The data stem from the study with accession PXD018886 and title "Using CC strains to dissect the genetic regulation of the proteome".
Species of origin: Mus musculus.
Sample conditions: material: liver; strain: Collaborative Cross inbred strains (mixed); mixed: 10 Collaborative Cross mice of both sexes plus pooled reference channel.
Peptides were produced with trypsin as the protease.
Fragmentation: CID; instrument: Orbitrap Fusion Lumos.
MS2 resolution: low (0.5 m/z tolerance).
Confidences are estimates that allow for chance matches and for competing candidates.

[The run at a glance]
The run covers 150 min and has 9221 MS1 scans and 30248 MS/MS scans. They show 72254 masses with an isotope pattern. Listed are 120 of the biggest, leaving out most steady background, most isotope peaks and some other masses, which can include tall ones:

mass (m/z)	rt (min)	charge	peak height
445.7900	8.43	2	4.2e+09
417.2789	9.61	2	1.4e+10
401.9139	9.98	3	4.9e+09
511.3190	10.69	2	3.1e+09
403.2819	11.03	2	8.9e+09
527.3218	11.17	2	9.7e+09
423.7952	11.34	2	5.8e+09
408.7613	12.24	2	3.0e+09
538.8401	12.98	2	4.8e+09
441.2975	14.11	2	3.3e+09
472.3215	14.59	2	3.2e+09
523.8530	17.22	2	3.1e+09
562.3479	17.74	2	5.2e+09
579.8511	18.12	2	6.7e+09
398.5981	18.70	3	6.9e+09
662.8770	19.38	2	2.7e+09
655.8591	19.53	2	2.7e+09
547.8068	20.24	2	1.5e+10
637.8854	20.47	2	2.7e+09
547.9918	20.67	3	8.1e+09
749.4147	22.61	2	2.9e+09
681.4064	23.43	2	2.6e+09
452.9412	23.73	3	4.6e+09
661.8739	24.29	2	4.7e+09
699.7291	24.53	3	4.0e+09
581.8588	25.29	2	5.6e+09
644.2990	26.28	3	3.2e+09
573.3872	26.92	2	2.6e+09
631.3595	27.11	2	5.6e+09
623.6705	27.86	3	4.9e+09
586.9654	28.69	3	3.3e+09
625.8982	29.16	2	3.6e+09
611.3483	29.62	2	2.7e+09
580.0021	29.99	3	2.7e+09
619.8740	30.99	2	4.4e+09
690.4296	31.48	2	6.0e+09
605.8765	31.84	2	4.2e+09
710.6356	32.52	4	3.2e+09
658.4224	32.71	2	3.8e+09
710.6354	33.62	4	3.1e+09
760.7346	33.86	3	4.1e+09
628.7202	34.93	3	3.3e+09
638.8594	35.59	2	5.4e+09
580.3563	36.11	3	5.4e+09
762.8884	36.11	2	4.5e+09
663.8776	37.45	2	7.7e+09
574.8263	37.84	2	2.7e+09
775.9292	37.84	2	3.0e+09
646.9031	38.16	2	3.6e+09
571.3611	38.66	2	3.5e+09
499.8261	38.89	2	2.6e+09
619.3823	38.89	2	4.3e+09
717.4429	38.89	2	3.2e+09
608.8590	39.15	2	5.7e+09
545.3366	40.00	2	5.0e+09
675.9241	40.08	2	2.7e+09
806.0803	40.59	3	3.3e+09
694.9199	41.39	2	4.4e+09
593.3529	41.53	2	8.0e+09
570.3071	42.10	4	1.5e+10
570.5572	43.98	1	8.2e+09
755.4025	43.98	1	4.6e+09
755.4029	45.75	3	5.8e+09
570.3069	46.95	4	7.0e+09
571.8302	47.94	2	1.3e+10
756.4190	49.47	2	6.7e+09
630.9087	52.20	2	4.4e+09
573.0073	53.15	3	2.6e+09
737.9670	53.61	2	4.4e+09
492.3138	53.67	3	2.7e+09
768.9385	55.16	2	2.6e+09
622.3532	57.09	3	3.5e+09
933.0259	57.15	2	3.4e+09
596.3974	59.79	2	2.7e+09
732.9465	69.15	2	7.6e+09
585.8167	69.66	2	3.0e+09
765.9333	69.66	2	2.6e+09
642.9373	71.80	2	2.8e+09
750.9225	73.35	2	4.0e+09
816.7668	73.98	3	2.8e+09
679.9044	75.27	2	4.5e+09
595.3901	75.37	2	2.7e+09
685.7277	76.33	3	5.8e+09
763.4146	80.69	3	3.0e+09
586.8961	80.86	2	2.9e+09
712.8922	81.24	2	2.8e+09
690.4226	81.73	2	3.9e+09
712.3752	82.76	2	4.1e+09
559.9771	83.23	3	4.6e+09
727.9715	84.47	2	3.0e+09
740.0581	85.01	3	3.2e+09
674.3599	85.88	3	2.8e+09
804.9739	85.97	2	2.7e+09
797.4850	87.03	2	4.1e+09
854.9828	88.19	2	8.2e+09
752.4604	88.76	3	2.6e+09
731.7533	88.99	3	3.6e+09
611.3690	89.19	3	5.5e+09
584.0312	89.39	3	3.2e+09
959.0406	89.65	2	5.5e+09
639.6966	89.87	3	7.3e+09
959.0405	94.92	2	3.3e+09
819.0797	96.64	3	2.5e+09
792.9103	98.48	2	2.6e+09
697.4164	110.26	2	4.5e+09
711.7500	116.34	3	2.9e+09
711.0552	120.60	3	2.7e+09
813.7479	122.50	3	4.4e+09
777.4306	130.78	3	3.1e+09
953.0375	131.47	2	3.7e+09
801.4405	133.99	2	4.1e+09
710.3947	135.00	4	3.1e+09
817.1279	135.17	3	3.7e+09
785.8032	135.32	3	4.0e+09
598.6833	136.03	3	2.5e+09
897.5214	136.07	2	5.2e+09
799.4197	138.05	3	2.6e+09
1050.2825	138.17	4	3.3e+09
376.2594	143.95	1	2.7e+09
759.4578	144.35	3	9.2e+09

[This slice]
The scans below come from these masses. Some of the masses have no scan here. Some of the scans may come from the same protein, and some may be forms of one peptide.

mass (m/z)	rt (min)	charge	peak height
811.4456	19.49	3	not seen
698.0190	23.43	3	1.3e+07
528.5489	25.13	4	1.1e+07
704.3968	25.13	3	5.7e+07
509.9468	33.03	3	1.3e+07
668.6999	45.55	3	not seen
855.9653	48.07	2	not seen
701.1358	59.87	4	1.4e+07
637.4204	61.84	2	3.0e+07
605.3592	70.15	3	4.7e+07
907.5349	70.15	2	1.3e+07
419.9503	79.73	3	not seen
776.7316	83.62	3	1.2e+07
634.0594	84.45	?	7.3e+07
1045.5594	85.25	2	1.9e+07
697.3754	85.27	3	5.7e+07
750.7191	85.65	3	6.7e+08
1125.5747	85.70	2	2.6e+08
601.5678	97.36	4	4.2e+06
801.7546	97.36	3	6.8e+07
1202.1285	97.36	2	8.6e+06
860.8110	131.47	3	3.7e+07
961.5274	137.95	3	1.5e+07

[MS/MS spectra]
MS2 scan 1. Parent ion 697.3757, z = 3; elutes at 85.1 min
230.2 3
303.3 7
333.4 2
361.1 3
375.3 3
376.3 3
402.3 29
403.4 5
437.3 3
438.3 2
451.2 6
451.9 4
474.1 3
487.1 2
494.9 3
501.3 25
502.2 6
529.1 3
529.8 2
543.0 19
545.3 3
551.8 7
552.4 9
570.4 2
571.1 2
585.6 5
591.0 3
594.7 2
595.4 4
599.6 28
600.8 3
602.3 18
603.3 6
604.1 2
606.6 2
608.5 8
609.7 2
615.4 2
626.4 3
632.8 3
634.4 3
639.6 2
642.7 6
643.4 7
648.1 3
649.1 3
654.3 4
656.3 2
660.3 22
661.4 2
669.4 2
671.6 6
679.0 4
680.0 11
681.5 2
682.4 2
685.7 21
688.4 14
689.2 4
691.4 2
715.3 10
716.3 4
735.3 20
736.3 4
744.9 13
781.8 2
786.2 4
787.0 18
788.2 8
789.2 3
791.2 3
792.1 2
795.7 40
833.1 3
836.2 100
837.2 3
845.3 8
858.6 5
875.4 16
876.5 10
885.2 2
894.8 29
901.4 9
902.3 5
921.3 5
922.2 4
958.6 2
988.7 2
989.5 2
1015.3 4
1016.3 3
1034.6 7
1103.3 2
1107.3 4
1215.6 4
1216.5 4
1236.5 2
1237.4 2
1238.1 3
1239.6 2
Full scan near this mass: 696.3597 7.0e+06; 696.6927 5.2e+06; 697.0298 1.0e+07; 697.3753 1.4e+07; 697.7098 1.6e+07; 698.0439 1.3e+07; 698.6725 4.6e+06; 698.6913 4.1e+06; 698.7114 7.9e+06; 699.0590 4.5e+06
Potential peptides:
- (tmt)-SVQEDINSLC(cam)LTVVQR, probability 99%
Source protein: Hydroxymethylglutaryl-CoA synthase, mitochondrial (Hmgcs2, P54869)
Fragment ions: 303.3 y2 +QR; 402.3 y3 +V; 501.3 y4 +V; 602.3 y5 +T; 715.3 y6 +L; 875.4 y7 +C(cam); 901.4 b6; 1215.6 b9 +NSL; 608.5 b9^2; 688.4 b10^2 +C(cam); 744.9 b11^2 +L; 795.7 b12^2 +T; 894.8 b14^2 +VV; 543.0 b8-18^2; 599.6 b9-18^2; 836.2 b13-18^2; 403.4 y3 13C; 502.2 y4 13C; 603.3 y5 13C; 716.3 y6 13C; 876.5 y7 13C; 902.3 b6 13C; 1216.5 b9 13C

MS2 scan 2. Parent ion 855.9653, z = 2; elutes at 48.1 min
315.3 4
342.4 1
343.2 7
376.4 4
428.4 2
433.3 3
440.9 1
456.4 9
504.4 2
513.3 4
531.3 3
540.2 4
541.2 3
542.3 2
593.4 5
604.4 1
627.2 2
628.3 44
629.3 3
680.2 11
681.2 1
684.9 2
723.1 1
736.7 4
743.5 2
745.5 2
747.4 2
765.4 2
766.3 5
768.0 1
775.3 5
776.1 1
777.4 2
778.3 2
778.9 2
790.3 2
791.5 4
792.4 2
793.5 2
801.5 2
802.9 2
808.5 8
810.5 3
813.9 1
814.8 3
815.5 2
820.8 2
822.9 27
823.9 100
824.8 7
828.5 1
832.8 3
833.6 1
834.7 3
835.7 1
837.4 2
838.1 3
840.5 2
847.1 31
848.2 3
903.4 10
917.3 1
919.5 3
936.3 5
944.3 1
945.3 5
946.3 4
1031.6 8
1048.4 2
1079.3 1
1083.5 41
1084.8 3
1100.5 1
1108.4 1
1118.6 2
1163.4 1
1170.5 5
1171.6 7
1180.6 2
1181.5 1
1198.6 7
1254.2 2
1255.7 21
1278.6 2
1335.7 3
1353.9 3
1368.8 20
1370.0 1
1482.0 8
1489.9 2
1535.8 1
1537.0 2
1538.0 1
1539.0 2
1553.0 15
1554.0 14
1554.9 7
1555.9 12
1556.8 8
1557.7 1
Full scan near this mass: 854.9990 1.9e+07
Potential peptides:
- (tmt)-LLGDFQQSC(cam)GK(tmt), probability 99%
Source protein: Guanine nucleotide-binding protein-like 3 (Gnl3, Q8CI11)
Fragment ions: 376.4 y1 +K(tmt); 433.3 y2 +G; 593.4 y3 +C(cam); 680.2 y4 +S; 808.5 y5 +Q; 1083.5 y7 +FQ; 1198.6 y8 +D; 1255.7 y9 +G; 1368.8 y10 +L; 343.2 b1 +(tmt)-L; 456.4 b2 +L; 513.3 b3 +G; 628.3 b4 +D; 775.3 b5 +F; 903.4 b6 +Q; 1031.6 b7 +Q; 1118.6 b8 +S; 1335.7 b10 +C(cam)G; 791.5 y5-17; 919.5 y6-17; 1180.6 y8-18; 315.3 a1; 847.1 parent-18^2; 629.3 b4 13C; 681.2 y4 13C; 792.4 y5-17 13C; 1181.5 y8-18 13C

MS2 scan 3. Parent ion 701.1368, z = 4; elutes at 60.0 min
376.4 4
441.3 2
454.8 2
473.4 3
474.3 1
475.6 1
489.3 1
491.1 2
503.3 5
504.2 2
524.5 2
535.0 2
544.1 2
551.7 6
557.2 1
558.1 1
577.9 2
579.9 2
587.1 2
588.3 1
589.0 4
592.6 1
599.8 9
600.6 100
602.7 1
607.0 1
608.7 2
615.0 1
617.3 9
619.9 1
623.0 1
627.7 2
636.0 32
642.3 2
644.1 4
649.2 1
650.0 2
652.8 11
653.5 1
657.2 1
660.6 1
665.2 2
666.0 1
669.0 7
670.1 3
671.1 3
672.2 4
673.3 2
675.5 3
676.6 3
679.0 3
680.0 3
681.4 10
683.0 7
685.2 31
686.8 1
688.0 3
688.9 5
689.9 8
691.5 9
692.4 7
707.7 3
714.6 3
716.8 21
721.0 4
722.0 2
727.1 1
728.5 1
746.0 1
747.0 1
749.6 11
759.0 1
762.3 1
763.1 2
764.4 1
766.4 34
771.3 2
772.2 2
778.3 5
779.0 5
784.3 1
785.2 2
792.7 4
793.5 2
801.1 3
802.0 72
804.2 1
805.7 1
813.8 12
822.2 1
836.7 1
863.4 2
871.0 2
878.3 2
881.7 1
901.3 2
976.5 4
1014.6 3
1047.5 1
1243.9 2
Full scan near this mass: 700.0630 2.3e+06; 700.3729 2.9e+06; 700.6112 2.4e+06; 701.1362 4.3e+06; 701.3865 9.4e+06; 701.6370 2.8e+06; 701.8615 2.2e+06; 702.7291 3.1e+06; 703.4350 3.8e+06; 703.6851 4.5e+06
Potential peptides:
- (tmt)-SSGGSGSGGLAEGAGAVAPPPPPPQIK(tmt), probability 99%
Source protein: ETS domain-containing transcription factor ERF (Erf, P70459)
Fragment ions: 714.6 y4; 636.0 y10^2; 721.0 y12^2 +AV; 813.8 y15^2 +GAG; 976.5 b10; 652.8 b14^2; 681.4 b15^2 +G; 716.8 b16^2 +A; 766.4 b17^2 +V; 802.0 b18^2 +A; 644.1 b14-18^2; 600.6 y9^2 or y3-17; 617.3 b13^2 or y3; 749.6 y13^2 or b7

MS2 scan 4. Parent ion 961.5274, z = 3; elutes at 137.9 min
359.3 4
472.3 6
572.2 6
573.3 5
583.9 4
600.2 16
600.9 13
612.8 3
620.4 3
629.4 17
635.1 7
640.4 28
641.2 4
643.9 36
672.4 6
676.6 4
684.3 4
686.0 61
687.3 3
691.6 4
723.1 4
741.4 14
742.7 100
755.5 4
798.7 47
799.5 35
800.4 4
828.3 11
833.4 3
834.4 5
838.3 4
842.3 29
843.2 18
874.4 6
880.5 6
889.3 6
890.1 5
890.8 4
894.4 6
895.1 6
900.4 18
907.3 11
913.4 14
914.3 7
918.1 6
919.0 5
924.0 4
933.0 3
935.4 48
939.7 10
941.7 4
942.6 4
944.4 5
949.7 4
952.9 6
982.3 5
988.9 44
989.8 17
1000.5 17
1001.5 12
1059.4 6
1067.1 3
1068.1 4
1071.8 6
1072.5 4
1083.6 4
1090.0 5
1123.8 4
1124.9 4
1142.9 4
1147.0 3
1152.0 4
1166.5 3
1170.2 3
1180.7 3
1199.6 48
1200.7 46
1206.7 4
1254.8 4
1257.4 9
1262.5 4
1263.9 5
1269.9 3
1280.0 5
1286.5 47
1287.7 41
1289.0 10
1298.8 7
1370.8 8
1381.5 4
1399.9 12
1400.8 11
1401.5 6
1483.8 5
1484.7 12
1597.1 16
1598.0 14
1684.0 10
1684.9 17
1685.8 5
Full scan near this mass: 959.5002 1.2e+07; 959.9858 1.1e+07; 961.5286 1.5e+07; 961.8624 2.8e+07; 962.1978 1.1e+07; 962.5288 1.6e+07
Potential peptides:
- (tmt)-QITIIDSPC(cam)LIISPC(cam)NSPTALALR, probability 99%
Source protein: Guanine nucleotide-binding protein-like 3 (Gnl3, Q8CI11)
Fragment ions: 472.3 y4; 741.4 y7 +PTA; 828.3 y8 +S; 1199.6 y11 +PC(cam)N; 600.2 y11^2; 1286.5 y12 +S; 643.9 y12^2; 572.2 b3 +(tmt)-QIT; 913.4 b6 +IID; 1000.5 b7 +S; 629.4 b9^2 +PC(cam); 1370.8 b10 +L; 686.0 b10^2; 1483.8 b11 +I; 798.7 b12^2 +I; 842.3 b13^2 +S; 833.4 b13-18^2; 1289.0 b22-18^2; 914.3 b6 13C; 1001.5 b7 13C; 1200.7 y11 13C; 1287.7 y12 13C

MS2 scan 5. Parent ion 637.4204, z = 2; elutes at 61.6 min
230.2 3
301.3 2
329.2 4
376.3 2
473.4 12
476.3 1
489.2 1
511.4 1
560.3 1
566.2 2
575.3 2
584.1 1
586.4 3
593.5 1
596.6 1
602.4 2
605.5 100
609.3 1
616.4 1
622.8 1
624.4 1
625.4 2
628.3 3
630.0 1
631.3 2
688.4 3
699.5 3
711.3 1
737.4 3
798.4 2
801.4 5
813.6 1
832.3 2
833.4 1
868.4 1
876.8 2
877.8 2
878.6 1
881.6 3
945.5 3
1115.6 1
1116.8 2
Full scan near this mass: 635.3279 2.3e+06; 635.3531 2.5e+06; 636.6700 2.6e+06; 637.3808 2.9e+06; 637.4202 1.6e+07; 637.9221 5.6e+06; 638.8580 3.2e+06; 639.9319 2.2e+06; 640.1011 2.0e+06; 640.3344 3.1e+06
Potential peptides:
- (tmt)-VM(ox)VILPK(tmt), probability 99%
Source protein: Acyl-coenzyme A synthetase ACSM3, mitochondrial (Acsm3, Q3UNX5)
Fragment ions: 376.3 y1 +K(tmt); 473.4 y2 +P; 586.4 y3 +L; 699.5 y4 +I; 945.5 y6 +M(ox)V; 329.2 b1 +(tmt)-V; 575.3 b3 +M(ox)V; 688.4 b4 +I; 801.4 b5 +L; 628.3 parent-18^2

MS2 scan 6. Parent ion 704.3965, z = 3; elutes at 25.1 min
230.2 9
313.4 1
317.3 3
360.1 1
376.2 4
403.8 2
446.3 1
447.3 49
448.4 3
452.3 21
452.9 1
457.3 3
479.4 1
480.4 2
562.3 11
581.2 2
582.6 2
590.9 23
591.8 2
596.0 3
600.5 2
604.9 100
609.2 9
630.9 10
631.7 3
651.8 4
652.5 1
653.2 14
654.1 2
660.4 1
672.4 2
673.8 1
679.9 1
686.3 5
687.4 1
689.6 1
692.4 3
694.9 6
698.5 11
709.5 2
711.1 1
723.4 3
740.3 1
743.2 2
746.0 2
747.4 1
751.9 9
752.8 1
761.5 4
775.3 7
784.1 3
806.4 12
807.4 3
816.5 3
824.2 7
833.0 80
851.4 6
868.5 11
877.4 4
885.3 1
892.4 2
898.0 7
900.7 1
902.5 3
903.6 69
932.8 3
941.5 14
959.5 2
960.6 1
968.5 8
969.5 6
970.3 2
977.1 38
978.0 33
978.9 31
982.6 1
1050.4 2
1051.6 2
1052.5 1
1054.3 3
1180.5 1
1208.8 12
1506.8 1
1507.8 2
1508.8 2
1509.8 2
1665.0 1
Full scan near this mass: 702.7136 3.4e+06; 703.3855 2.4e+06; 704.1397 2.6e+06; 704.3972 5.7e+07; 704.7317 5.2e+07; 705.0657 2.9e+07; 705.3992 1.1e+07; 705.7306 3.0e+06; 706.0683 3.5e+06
Potential peptides:
- (tmt)-SYENQK(tmt)PPFDAK(tmt), probability 99%
Source protein: NADPH--cytochrome P450 reductase (Por, P37040)
Fragment ions: 376.2 y1 +K(tmt); 447.3 y2 +A; 562.3 y3 +D; 709.5 y4 +F; 806.4 y5 +P; 903.6 y6 +P; 630.9 y7^2 +K(tmt); 694.9 y8^2 +Q; 751.9 y9^2 +N; 816.5 y10^2 +E; 898.0 y11^2 +Y; 317.3 b1 +(tmt)-S; 480.4 b2 +Y; 609.2 b3 +E; 723.4 b4 +N; 851.4 b5 +Q; 1208.8 b6 +K(tmt); 604.9 b6^2; 653.2 b7^2 +P; 775.3 b9^2 +PF; 833.0 b10^2 +D; 868.5 b11^2 +A; 692.4 y4-17; 596.0 b6-18^2; 824.2 b10-18^2; 452.3 a2 or y6^2; 698.5 parent-18^3; 448.4 y2 13C; 807.4 y5 13C

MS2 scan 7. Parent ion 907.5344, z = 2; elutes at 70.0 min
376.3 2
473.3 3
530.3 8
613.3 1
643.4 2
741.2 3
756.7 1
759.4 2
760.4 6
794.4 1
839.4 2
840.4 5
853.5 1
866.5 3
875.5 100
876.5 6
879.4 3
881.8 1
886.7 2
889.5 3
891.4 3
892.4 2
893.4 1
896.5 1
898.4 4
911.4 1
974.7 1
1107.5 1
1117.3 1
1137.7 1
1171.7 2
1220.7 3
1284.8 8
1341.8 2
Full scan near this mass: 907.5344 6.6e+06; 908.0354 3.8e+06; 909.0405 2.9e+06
Potential peptides:
- (tmt)-PTGGAGAVAM(ox)LIGPK(tmt), probability 99%
Source protein: Hydroxymethylglutaryl-CoA synthase, mitochondrial (Hmgcs2, P54869)
Fragment ions: 376.3 y1 +K(tmt); 473.3 y2 +P; 530.3 y3 +G; 643.4 y4 +I; 741.2 b7; 840.4 b8 +V; 1171.7 b11 +AM(ox)L; 1284.8 b12 +I; 1341.8 b13 +G

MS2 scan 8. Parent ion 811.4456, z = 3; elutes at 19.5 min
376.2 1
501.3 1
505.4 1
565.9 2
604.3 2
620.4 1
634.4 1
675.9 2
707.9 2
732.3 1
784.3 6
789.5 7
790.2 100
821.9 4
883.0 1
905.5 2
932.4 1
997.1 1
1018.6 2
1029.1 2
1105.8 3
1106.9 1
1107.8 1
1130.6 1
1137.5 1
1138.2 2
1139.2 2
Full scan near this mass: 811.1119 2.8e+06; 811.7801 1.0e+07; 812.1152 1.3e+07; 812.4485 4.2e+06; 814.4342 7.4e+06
Potential peptides:
- (tmt)-RK(tmt)EEEHM(ox)IDWVEK(tmt), probability 99%
Source protein: ATP synthase peripheral stalk subunit b, mitochondrial (Atp5pb, Q9CQQ7)
Fragment ions: 790.2 y4; 905.5 y5 +D; 565.9 b5^2; 821.9 b9^2

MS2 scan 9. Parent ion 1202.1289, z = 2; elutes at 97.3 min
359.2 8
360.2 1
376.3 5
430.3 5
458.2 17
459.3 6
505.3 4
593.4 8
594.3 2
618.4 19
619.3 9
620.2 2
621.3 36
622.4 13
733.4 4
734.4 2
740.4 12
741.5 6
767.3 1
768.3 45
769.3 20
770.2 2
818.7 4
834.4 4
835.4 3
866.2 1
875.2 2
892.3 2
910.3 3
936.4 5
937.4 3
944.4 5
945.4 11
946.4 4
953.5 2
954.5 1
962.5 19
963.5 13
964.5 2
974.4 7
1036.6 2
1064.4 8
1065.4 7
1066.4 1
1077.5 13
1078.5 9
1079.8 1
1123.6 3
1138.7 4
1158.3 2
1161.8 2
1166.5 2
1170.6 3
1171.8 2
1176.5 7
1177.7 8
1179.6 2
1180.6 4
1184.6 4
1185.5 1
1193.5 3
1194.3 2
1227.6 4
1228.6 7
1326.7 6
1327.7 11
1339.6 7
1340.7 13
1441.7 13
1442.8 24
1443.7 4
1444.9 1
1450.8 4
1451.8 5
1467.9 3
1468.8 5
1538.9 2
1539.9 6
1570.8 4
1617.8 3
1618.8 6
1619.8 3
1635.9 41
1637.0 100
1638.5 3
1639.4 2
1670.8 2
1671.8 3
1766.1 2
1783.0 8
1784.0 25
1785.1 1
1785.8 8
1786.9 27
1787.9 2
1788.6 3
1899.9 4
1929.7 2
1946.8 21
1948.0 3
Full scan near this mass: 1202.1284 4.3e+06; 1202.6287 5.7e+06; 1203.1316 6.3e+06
Potential peptides:
- (tmt)-EVYFPAQYVDQTDLEK(tmt), probability 99%
Source protein: Hydroxymethylglutaryl-CoA synthase, mitochondrial (Hmgcs2, P54869)
Fragment ions: 376.3 y1 +K(tmt); 505.3 y2 +E; 618.4 y3 +L; 733.4 y4 +D; 834.4 y5 +T; 962.5 y6 +Q; 1077.5 y7 +D; 1176.5 y8 +V; 1339.6 y9 +Y; 1538.9 y11 +AQ; 1635.9 y12 +P; 1783.0 y13 +F; 458.2 b2 +(tmt)-EV; 621.3 b3 +Y; 768.3 b4 +F; 936.4 b6 +PA; 1064.4 b7 +Q; 1227.6 b8 +Y; 1326.7 b9 +V; 1441.7 b10 +D; 1670.8 b12 +QT; 1785.8 b13 +D; 944.4 y6-18; 945.4 y6-17; 1617.8 y12-18; 1618.8 y12-17; 430.3 a2; 593.4 a3; 740.4 a4; 459.3 b2 13C; 619.3 y3 13C; 622.4 b3 13C; 769.3 b4 13C; 937.4 b6 13C; 946.4 y6-17 13C; 963.5 y6 13C; 1065.4 b7 13C; 1078.5 y7 13C; 1619.8 y12-17 13C

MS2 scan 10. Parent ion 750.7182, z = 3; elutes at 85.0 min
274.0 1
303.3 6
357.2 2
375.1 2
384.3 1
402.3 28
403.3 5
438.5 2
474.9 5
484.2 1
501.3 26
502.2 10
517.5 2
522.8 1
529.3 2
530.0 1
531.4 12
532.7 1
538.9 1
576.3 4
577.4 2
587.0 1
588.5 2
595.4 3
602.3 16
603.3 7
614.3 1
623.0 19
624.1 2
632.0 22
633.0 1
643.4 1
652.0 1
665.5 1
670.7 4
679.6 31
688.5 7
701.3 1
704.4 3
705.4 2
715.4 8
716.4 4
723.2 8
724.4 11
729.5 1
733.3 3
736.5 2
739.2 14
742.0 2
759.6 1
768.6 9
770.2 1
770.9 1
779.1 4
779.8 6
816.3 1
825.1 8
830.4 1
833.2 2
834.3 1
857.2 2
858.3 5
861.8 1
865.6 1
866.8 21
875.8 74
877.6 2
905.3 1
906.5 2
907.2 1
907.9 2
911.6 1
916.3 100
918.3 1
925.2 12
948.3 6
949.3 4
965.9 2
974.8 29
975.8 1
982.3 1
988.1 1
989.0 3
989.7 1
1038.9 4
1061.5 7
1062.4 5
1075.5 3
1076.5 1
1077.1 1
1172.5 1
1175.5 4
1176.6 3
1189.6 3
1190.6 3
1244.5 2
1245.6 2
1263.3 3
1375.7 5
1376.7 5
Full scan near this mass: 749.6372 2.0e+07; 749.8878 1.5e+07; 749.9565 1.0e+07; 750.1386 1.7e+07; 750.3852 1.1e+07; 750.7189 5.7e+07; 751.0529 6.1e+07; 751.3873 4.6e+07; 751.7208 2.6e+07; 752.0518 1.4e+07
Relative to scan 1, this peptide measures about 160.03 Da heavier. Recurring here: scan 1's y2, y3, y4, y5 and y6. Moved by the same mass, divided by the ion's charge: scan 1's b6 to 1061.5 (b7 here), b9 to 1375.7 (b10 here), b9^2 to 688.5 (b10^2 here), b10^2 to 768.6 (b11^2 here), b11^2 to 825.1 (b12^2 here).
Potential peptides:
- (tmt)-C(cam)SVQEDINSLC(cam)LTVVQR, probability 99%
Source protein: Hydroxymethylglutaryl-CoA synthase, mitochondrial (Hmgcs2, P54869)
Fragment ions: 303.3 y2 +QR; 402.3 y3 +V; 501.3 y4 +V; 602.3 y5 +T; 715.4 y6 +L; 438.5 y7^2 +C(cam); 1075.5 y9 +SL; 1189.6 y10 +N; 595.4 y10^2; 576.3 b3 +(tmt)-C(cam)SV; 704.4 b4 +Q; 948.3 b6 +ED; 1061.5 b7 +I; 531.4 b7^2; 1175.5 b8 +N; 632.0 b9^2 +S; 1375.7 b10 +L; 688.5 b10^2; 768.6 b11^2 +C(cam); 825.1 b12^2 +L; 875.8 b13^2 +T; 925.2 b14^2 +V; 974.8 b15^2 +V; 623.0 b9-18^2; 679.6 b10-18^2; 916.3 b14-18^2; 866.8 b13-18^2 or b13-17^2; 403.3 y3 13C; 502.2 y4 13C; 577.4 b3 13C; 603.3 y5 13C; 716.4 y6 13C; 949.3 b6 13C; 1062.4 b7 13C; 1076.5 y9 13C; 1176.6 b8 13C; 1376.7 b10 13C

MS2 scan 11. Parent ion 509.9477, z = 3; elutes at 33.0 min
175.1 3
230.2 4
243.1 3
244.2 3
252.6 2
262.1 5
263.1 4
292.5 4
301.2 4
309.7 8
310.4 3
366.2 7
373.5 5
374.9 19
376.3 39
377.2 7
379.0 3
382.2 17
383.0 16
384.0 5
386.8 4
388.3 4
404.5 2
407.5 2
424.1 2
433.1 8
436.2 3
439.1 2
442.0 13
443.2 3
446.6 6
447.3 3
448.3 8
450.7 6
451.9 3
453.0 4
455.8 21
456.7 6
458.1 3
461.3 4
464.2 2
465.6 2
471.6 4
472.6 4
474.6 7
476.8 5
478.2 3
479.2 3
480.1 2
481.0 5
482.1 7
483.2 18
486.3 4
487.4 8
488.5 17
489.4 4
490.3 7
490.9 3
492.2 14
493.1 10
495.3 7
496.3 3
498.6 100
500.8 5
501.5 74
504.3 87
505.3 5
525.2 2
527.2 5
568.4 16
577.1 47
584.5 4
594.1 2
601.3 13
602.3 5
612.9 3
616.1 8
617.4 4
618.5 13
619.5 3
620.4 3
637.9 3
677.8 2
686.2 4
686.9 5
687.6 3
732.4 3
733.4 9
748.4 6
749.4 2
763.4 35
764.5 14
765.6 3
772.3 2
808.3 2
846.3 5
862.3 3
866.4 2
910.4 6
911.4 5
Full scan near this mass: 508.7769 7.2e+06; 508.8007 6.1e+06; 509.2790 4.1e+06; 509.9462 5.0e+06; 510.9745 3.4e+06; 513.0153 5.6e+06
Potential peptides:
- (tmt)-ASLDM(ox)FNQK(tmt), probability 99%
Source protein: Hydroxymethylglutaryl-CoA synthase, mitochondrial (Hmgcs2, P54869)
Fragment ions: 376.3 y1 +K(tmt); 618.5 y3 +NQ; 309.7 y3^2; 301.2 b1 +(tmt)-A; 388.3 b2 +S; 501.5 b3 +L; 763.4 b5 +DM(ox); 382.2 b5^2; 910.4 b6 +F; 455.8 b6^2; 577.1 b8^2 +NQ; 487.4 y2-17; 601.3 y3-17; 483.2 b3-18; 377.2 y1 13C; 602.3 y3-17 13C; 619.5 y3 13C; 764.5 b5 13C

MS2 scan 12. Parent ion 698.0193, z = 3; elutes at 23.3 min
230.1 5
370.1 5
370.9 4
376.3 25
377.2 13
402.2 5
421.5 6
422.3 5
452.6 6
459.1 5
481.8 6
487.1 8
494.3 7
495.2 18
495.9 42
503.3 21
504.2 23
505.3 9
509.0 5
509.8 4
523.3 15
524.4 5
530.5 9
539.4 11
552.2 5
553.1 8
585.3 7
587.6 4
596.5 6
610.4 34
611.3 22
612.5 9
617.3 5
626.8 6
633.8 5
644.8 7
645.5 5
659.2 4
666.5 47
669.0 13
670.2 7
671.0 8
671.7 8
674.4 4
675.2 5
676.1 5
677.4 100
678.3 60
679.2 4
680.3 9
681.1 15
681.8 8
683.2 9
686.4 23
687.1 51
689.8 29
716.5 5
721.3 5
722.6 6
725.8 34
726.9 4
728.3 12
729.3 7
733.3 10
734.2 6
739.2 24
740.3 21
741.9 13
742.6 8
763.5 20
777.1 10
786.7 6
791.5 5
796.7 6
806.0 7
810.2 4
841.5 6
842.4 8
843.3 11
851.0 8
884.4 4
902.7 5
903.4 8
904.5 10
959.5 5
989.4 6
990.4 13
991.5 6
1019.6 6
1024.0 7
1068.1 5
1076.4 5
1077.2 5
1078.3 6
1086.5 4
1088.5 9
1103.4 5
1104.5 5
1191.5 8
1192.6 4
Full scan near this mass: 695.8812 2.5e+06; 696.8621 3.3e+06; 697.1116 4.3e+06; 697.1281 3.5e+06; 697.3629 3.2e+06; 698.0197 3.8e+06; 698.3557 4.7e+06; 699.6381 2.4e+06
Potential peptides:
- (tmt)-TATPQNFSNYESM(ox)K(tmt), probability 90%
Source protein: Acyl-coenzyme A synthetase ACSM3, mitochondrial (Acsm3, Q3UNX5)
Fragment ions: 376.3 y1 +K(tmt); 523.3 y2 +M(ox); 610.4 y3 +S; 683.2 y9^2; 402.2 b2 +(tmt)-TA; 503.3 b3 +T; 842.4 b6 +PQN; 495.2 b7^2 +F; 677.4 b10^2 +SNY; 741.9 b11^2 +E; 884.4 y5-18; 524.4 y2 13C

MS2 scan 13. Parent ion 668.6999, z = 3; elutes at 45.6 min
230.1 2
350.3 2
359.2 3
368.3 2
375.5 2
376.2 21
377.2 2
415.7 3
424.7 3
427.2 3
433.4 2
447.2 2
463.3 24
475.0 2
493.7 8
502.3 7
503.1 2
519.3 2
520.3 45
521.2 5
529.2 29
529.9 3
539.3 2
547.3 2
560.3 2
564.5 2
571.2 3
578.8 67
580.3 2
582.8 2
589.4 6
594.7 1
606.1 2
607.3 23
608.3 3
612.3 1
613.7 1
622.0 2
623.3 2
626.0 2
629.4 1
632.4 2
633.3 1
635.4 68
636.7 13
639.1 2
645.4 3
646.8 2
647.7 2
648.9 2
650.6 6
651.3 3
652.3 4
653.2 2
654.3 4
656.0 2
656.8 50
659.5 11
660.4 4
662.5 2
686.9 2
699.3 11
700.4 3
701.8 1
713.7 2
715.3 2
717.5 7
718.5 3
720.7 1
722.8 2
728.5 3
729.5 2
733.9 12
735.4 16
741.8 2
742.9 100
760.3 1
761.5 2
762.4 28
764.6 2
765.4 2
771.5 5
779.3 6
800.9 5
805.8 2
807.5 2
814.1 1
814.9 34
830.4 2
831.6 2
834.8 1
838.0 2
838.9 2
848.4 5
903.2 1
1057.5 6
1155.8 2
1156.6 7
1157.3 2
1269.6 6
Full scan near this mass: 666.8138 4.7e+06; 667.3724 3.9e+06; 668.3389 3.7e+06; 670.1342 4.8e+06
Potential peptides:
- (tmt)-C(cam)PQIEEAVIQSGSK(tmt), probability 99%
Source protein: Guanine nucleotide-binding protein-like 3 (Gnl3, Q8CI11)
Fragment ions: 376.2 y1 +K(tmt); 463.3 y2 +S; 520.3 y3 +G; 607.3 y4 +S; 735.4 y5 +Q; 368.3 y5^2; 848.4 y6 +I; 424.7 y6^2; 728.5 b4; 1057.5 b7 +EEA; 529.2 b7^2; 1156.6 b8 +V; 578.8 b8^2; 1269.6 b9 +I; 635.4 b9^2; 699.3 b10^2 +Q; 742.9 b11^2 +S; 771.5 b12^2 +G; 814.9 b13^2 +S; 502.3 y3-18; 589.4 y4-18; 717.5 y5-18; 733.9 b11-18^2; 762.4 b12-18^2; 377.2 y1 13C; 503.1 y3-18 13C; 521.2 y3 13C; 608.3 y4 13C; 718.5 y5-18 13C; 729.5 b4 13C

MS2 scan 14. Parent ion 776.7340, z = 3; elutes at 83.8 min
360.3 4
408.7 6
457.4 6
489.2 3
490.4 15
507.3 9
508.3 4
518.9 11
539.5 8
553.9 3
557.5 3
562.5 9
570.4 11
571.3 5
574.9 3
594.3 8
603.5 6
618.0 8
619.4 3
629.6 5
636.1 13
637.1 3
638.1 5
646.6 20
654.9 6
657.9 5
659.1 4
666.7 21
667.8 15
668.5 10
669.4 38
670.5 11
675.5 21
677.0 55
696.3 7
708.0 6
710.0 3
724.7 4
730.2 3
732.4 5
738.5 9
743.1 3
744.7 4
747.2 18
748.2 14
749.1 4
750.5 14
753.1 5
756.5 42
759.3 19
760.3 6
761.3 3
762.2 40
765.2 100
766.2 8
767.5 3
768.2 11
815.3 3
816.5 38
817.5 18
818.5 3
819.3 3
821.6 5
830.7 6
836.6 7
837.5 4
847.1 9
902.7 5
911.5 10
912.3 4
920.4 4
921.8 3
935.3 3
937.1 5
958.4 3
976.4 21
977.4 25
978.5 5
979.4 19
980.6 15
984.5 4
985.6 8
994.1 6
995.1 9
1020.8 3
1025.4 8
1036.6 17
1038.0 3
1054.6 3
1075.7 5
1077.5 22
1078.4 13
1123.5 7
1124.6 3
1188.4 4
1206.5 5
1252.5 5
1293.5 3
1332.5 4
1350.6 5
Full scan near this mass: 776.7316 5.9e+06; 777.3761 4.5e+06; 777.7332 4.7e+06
Potential peptides:
- (tmt)-NIIVFYGSQT(-h2o)GTAEEFANR, probability 75%
- (tmt)-NIIVFYGSQTGT(-h2o)AEEFANR, probability 5%
- another sequence or form, probability 20%
Same sequence; the site is what is uncertain.
Source protein: NADPH--cytochrome P450 reductase (Por, P37040), if the peptide is right
Fragment ions (first sequence): 507.3 y4; 636.1 y5 +E; 765.2 y6 +E; 646.6 y12^2; 675.5 y13^2 +G; 756.5 y14^2 +Y; 570.4 b3 +(tmt)-NII; 669.4 b4 +V; 816.5 b5 +F; 979.4 b6 +Y; 1036.6 b7 +G; 518.9 b7^2; 1123.5 b8 +S; 562.5 b8^2; 847.1 b14^2; 911.5 b15^2 +E; 977.4 y9-17; 747.2 y6-18 or b12^2; 1077.5 y10 or b18^2; 508.3 y4 13C; 571.3 b3 13C; 637.1 y5 13C; 670.5 b4 13C; 766.2 y6 13C; 817.5 b5 13C; 978.5 y9-17 13C; 980.6 b6 13C; 1124.6 b8 13C

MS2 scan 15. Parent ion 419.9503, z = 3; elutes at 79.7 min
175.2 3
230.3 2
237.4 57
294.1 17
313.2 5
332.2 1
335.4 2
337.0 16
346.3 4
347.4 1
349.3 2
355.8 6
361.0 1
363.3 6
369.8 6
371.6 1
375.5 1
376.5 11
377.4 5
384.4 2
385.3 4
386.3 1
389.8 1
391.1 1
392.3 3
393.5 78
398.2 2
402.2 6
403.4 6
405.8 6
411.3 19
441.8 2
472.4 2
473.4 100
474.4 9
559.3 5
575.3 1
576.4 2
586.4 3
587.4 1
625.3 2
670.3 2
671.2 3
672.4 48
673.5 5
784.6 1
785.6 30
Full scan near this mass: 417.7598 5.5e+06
Relative to scan 5, the neutral mass is about 16.00 Da lighter. The peaks in common include scan 5's y1, y2 and y3. Moved by the same mass: that scan's b3 to 559.3, b4 to 672.4, b5 to 785.6.
Potential peptides:
- (tmt)-VMVILPK(tmt), probability 90%
Source protein: Acyl-coenzyme A synthetase ACSM3, mitochondrial (Acsm3, Q3UNX5)
Fragment ions: 376.5 y1 +K(tmt); 473.4 y2 +P; 237.4 y2^2; 586.4 y3 +L; 294.1 y3^2; 559.3 b3 +(tmt)-VMV; 672.4 b4 +I; 337.0 b4^2; 785.6 b5 +L; 393.5 b5^2; 441.8 b6^2 +P; 384.4 b5-18^2; 474.4 y2 13C; 587.4 y3 13C; 673.5 b4 13C

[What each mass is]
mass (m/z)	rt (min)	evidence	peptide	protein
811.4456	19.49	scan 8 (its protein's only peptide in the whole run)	(tmt)-RK(tmt)EEEHM(ox)IDWVEK(tmt)	Atp5pb (rests on one peptide)
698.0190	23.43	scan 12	(tmt)-TATPQNFSNYESM(ox)K(tmt)	Acsm3
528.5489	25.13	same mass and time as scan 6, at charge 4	(tmt)-SYENQK(tmt)PPFDAK(tmt)	Por
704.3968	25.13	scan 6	(tmt)-SYENQK(tmt)PPFDAK(tmt)	Por
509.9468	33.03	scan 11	(tmt)-ASLDM(ox)FNQK(tmt)	Hmgcs2
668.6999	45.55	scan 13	(tmt)-C(cam)PQIEEAVIQSGSK(tmt)	Gnl3
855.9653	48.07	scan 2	(tmt)-LLGDFQQSC(cam)GK(tmt)	Gnl3
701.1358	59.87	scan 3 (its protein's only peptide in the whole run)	(tmt)-SSGGSGSGGLAEGAGAVAPPPPPPQIK(tmt)	Erf (rests on one peptide)
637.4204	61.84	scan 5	(tmt)-VM(ox)VILPK(tmt)	Acsm3
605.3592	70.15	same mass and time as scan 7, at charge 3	(tmt)-PTGGAGAVAM(ox)LIGPK(tmt)	Hmgcs2
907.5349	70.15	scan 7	(tmt)-PTGGAGAVAM(ox)LIGPK(tmt)	Hmgcs2
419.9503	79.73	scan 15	(tmt)-VMVILPK(tmt)	Acsm3
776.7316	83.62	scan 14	(tmt)-NIIVFYGSQT(-h2o)GTAEEFANR (uncertain)	Por, if the peptide is right
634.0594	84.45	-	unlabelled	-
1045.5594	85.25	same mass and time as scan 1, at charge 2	(tmt)-SVQEDINSLC(cam)LTVVQR	Hmgcs2
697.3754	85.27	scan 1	(tmt)-SVQEDINSLC(cam)LTVVQR	Hmgcs2
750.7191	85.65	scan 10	(tmt)-C(cam)SVQEDINSLC(cam)LTVVQR	Hmgcs2
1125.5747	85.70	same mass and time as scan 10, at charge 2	(tmt)-C(cam)SVQEDINSLC(cam)LTVVQR	Hmgcs2
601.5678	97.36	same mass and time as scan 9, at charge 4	(tmt)-EVYFPAQYVDQTDLEK(tmt)	Hmgcs2
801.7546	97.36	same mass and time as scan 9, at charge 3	(tmt)-EVYFPAQYVDQTDLEK(tmt)	Hmgcs2
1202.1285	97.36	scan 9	(tmt)-EVYFPAQYVDQTDLEK(tmt)	Hmgcs2
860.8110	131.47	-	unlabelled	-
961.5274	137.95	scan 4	(tmt)-QITIIDSPC(cam)LIISPC(cam)NSPTALALR	Gnl3

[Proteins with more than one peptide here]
- Scans 1, 7, 9, 10 and 11: 5 peptides of Hydroxymethylglutaryl-CoA synthase, mitochondrial (Hmgcs2, P54869). These scans cover residues 60-75, 96-112, 207-221 and 359-367 of its 508 residues.
- Scans 2, 4 and 13: 3 peptides of Guanine nucleotide-binding protein-like 3 (Gnl3, Q8CI11). These scans cover residues 156-169, 238-248 and 295-318 of its 538 residues.
- Scans 5, 12 and 15: 2 peptides of Acyl-coenzyme A synthetase ACSM3, mitochondrial (Acsm3, Q3UNX5). These scans cover residues 28-41 and 117-123 of its 580 residues.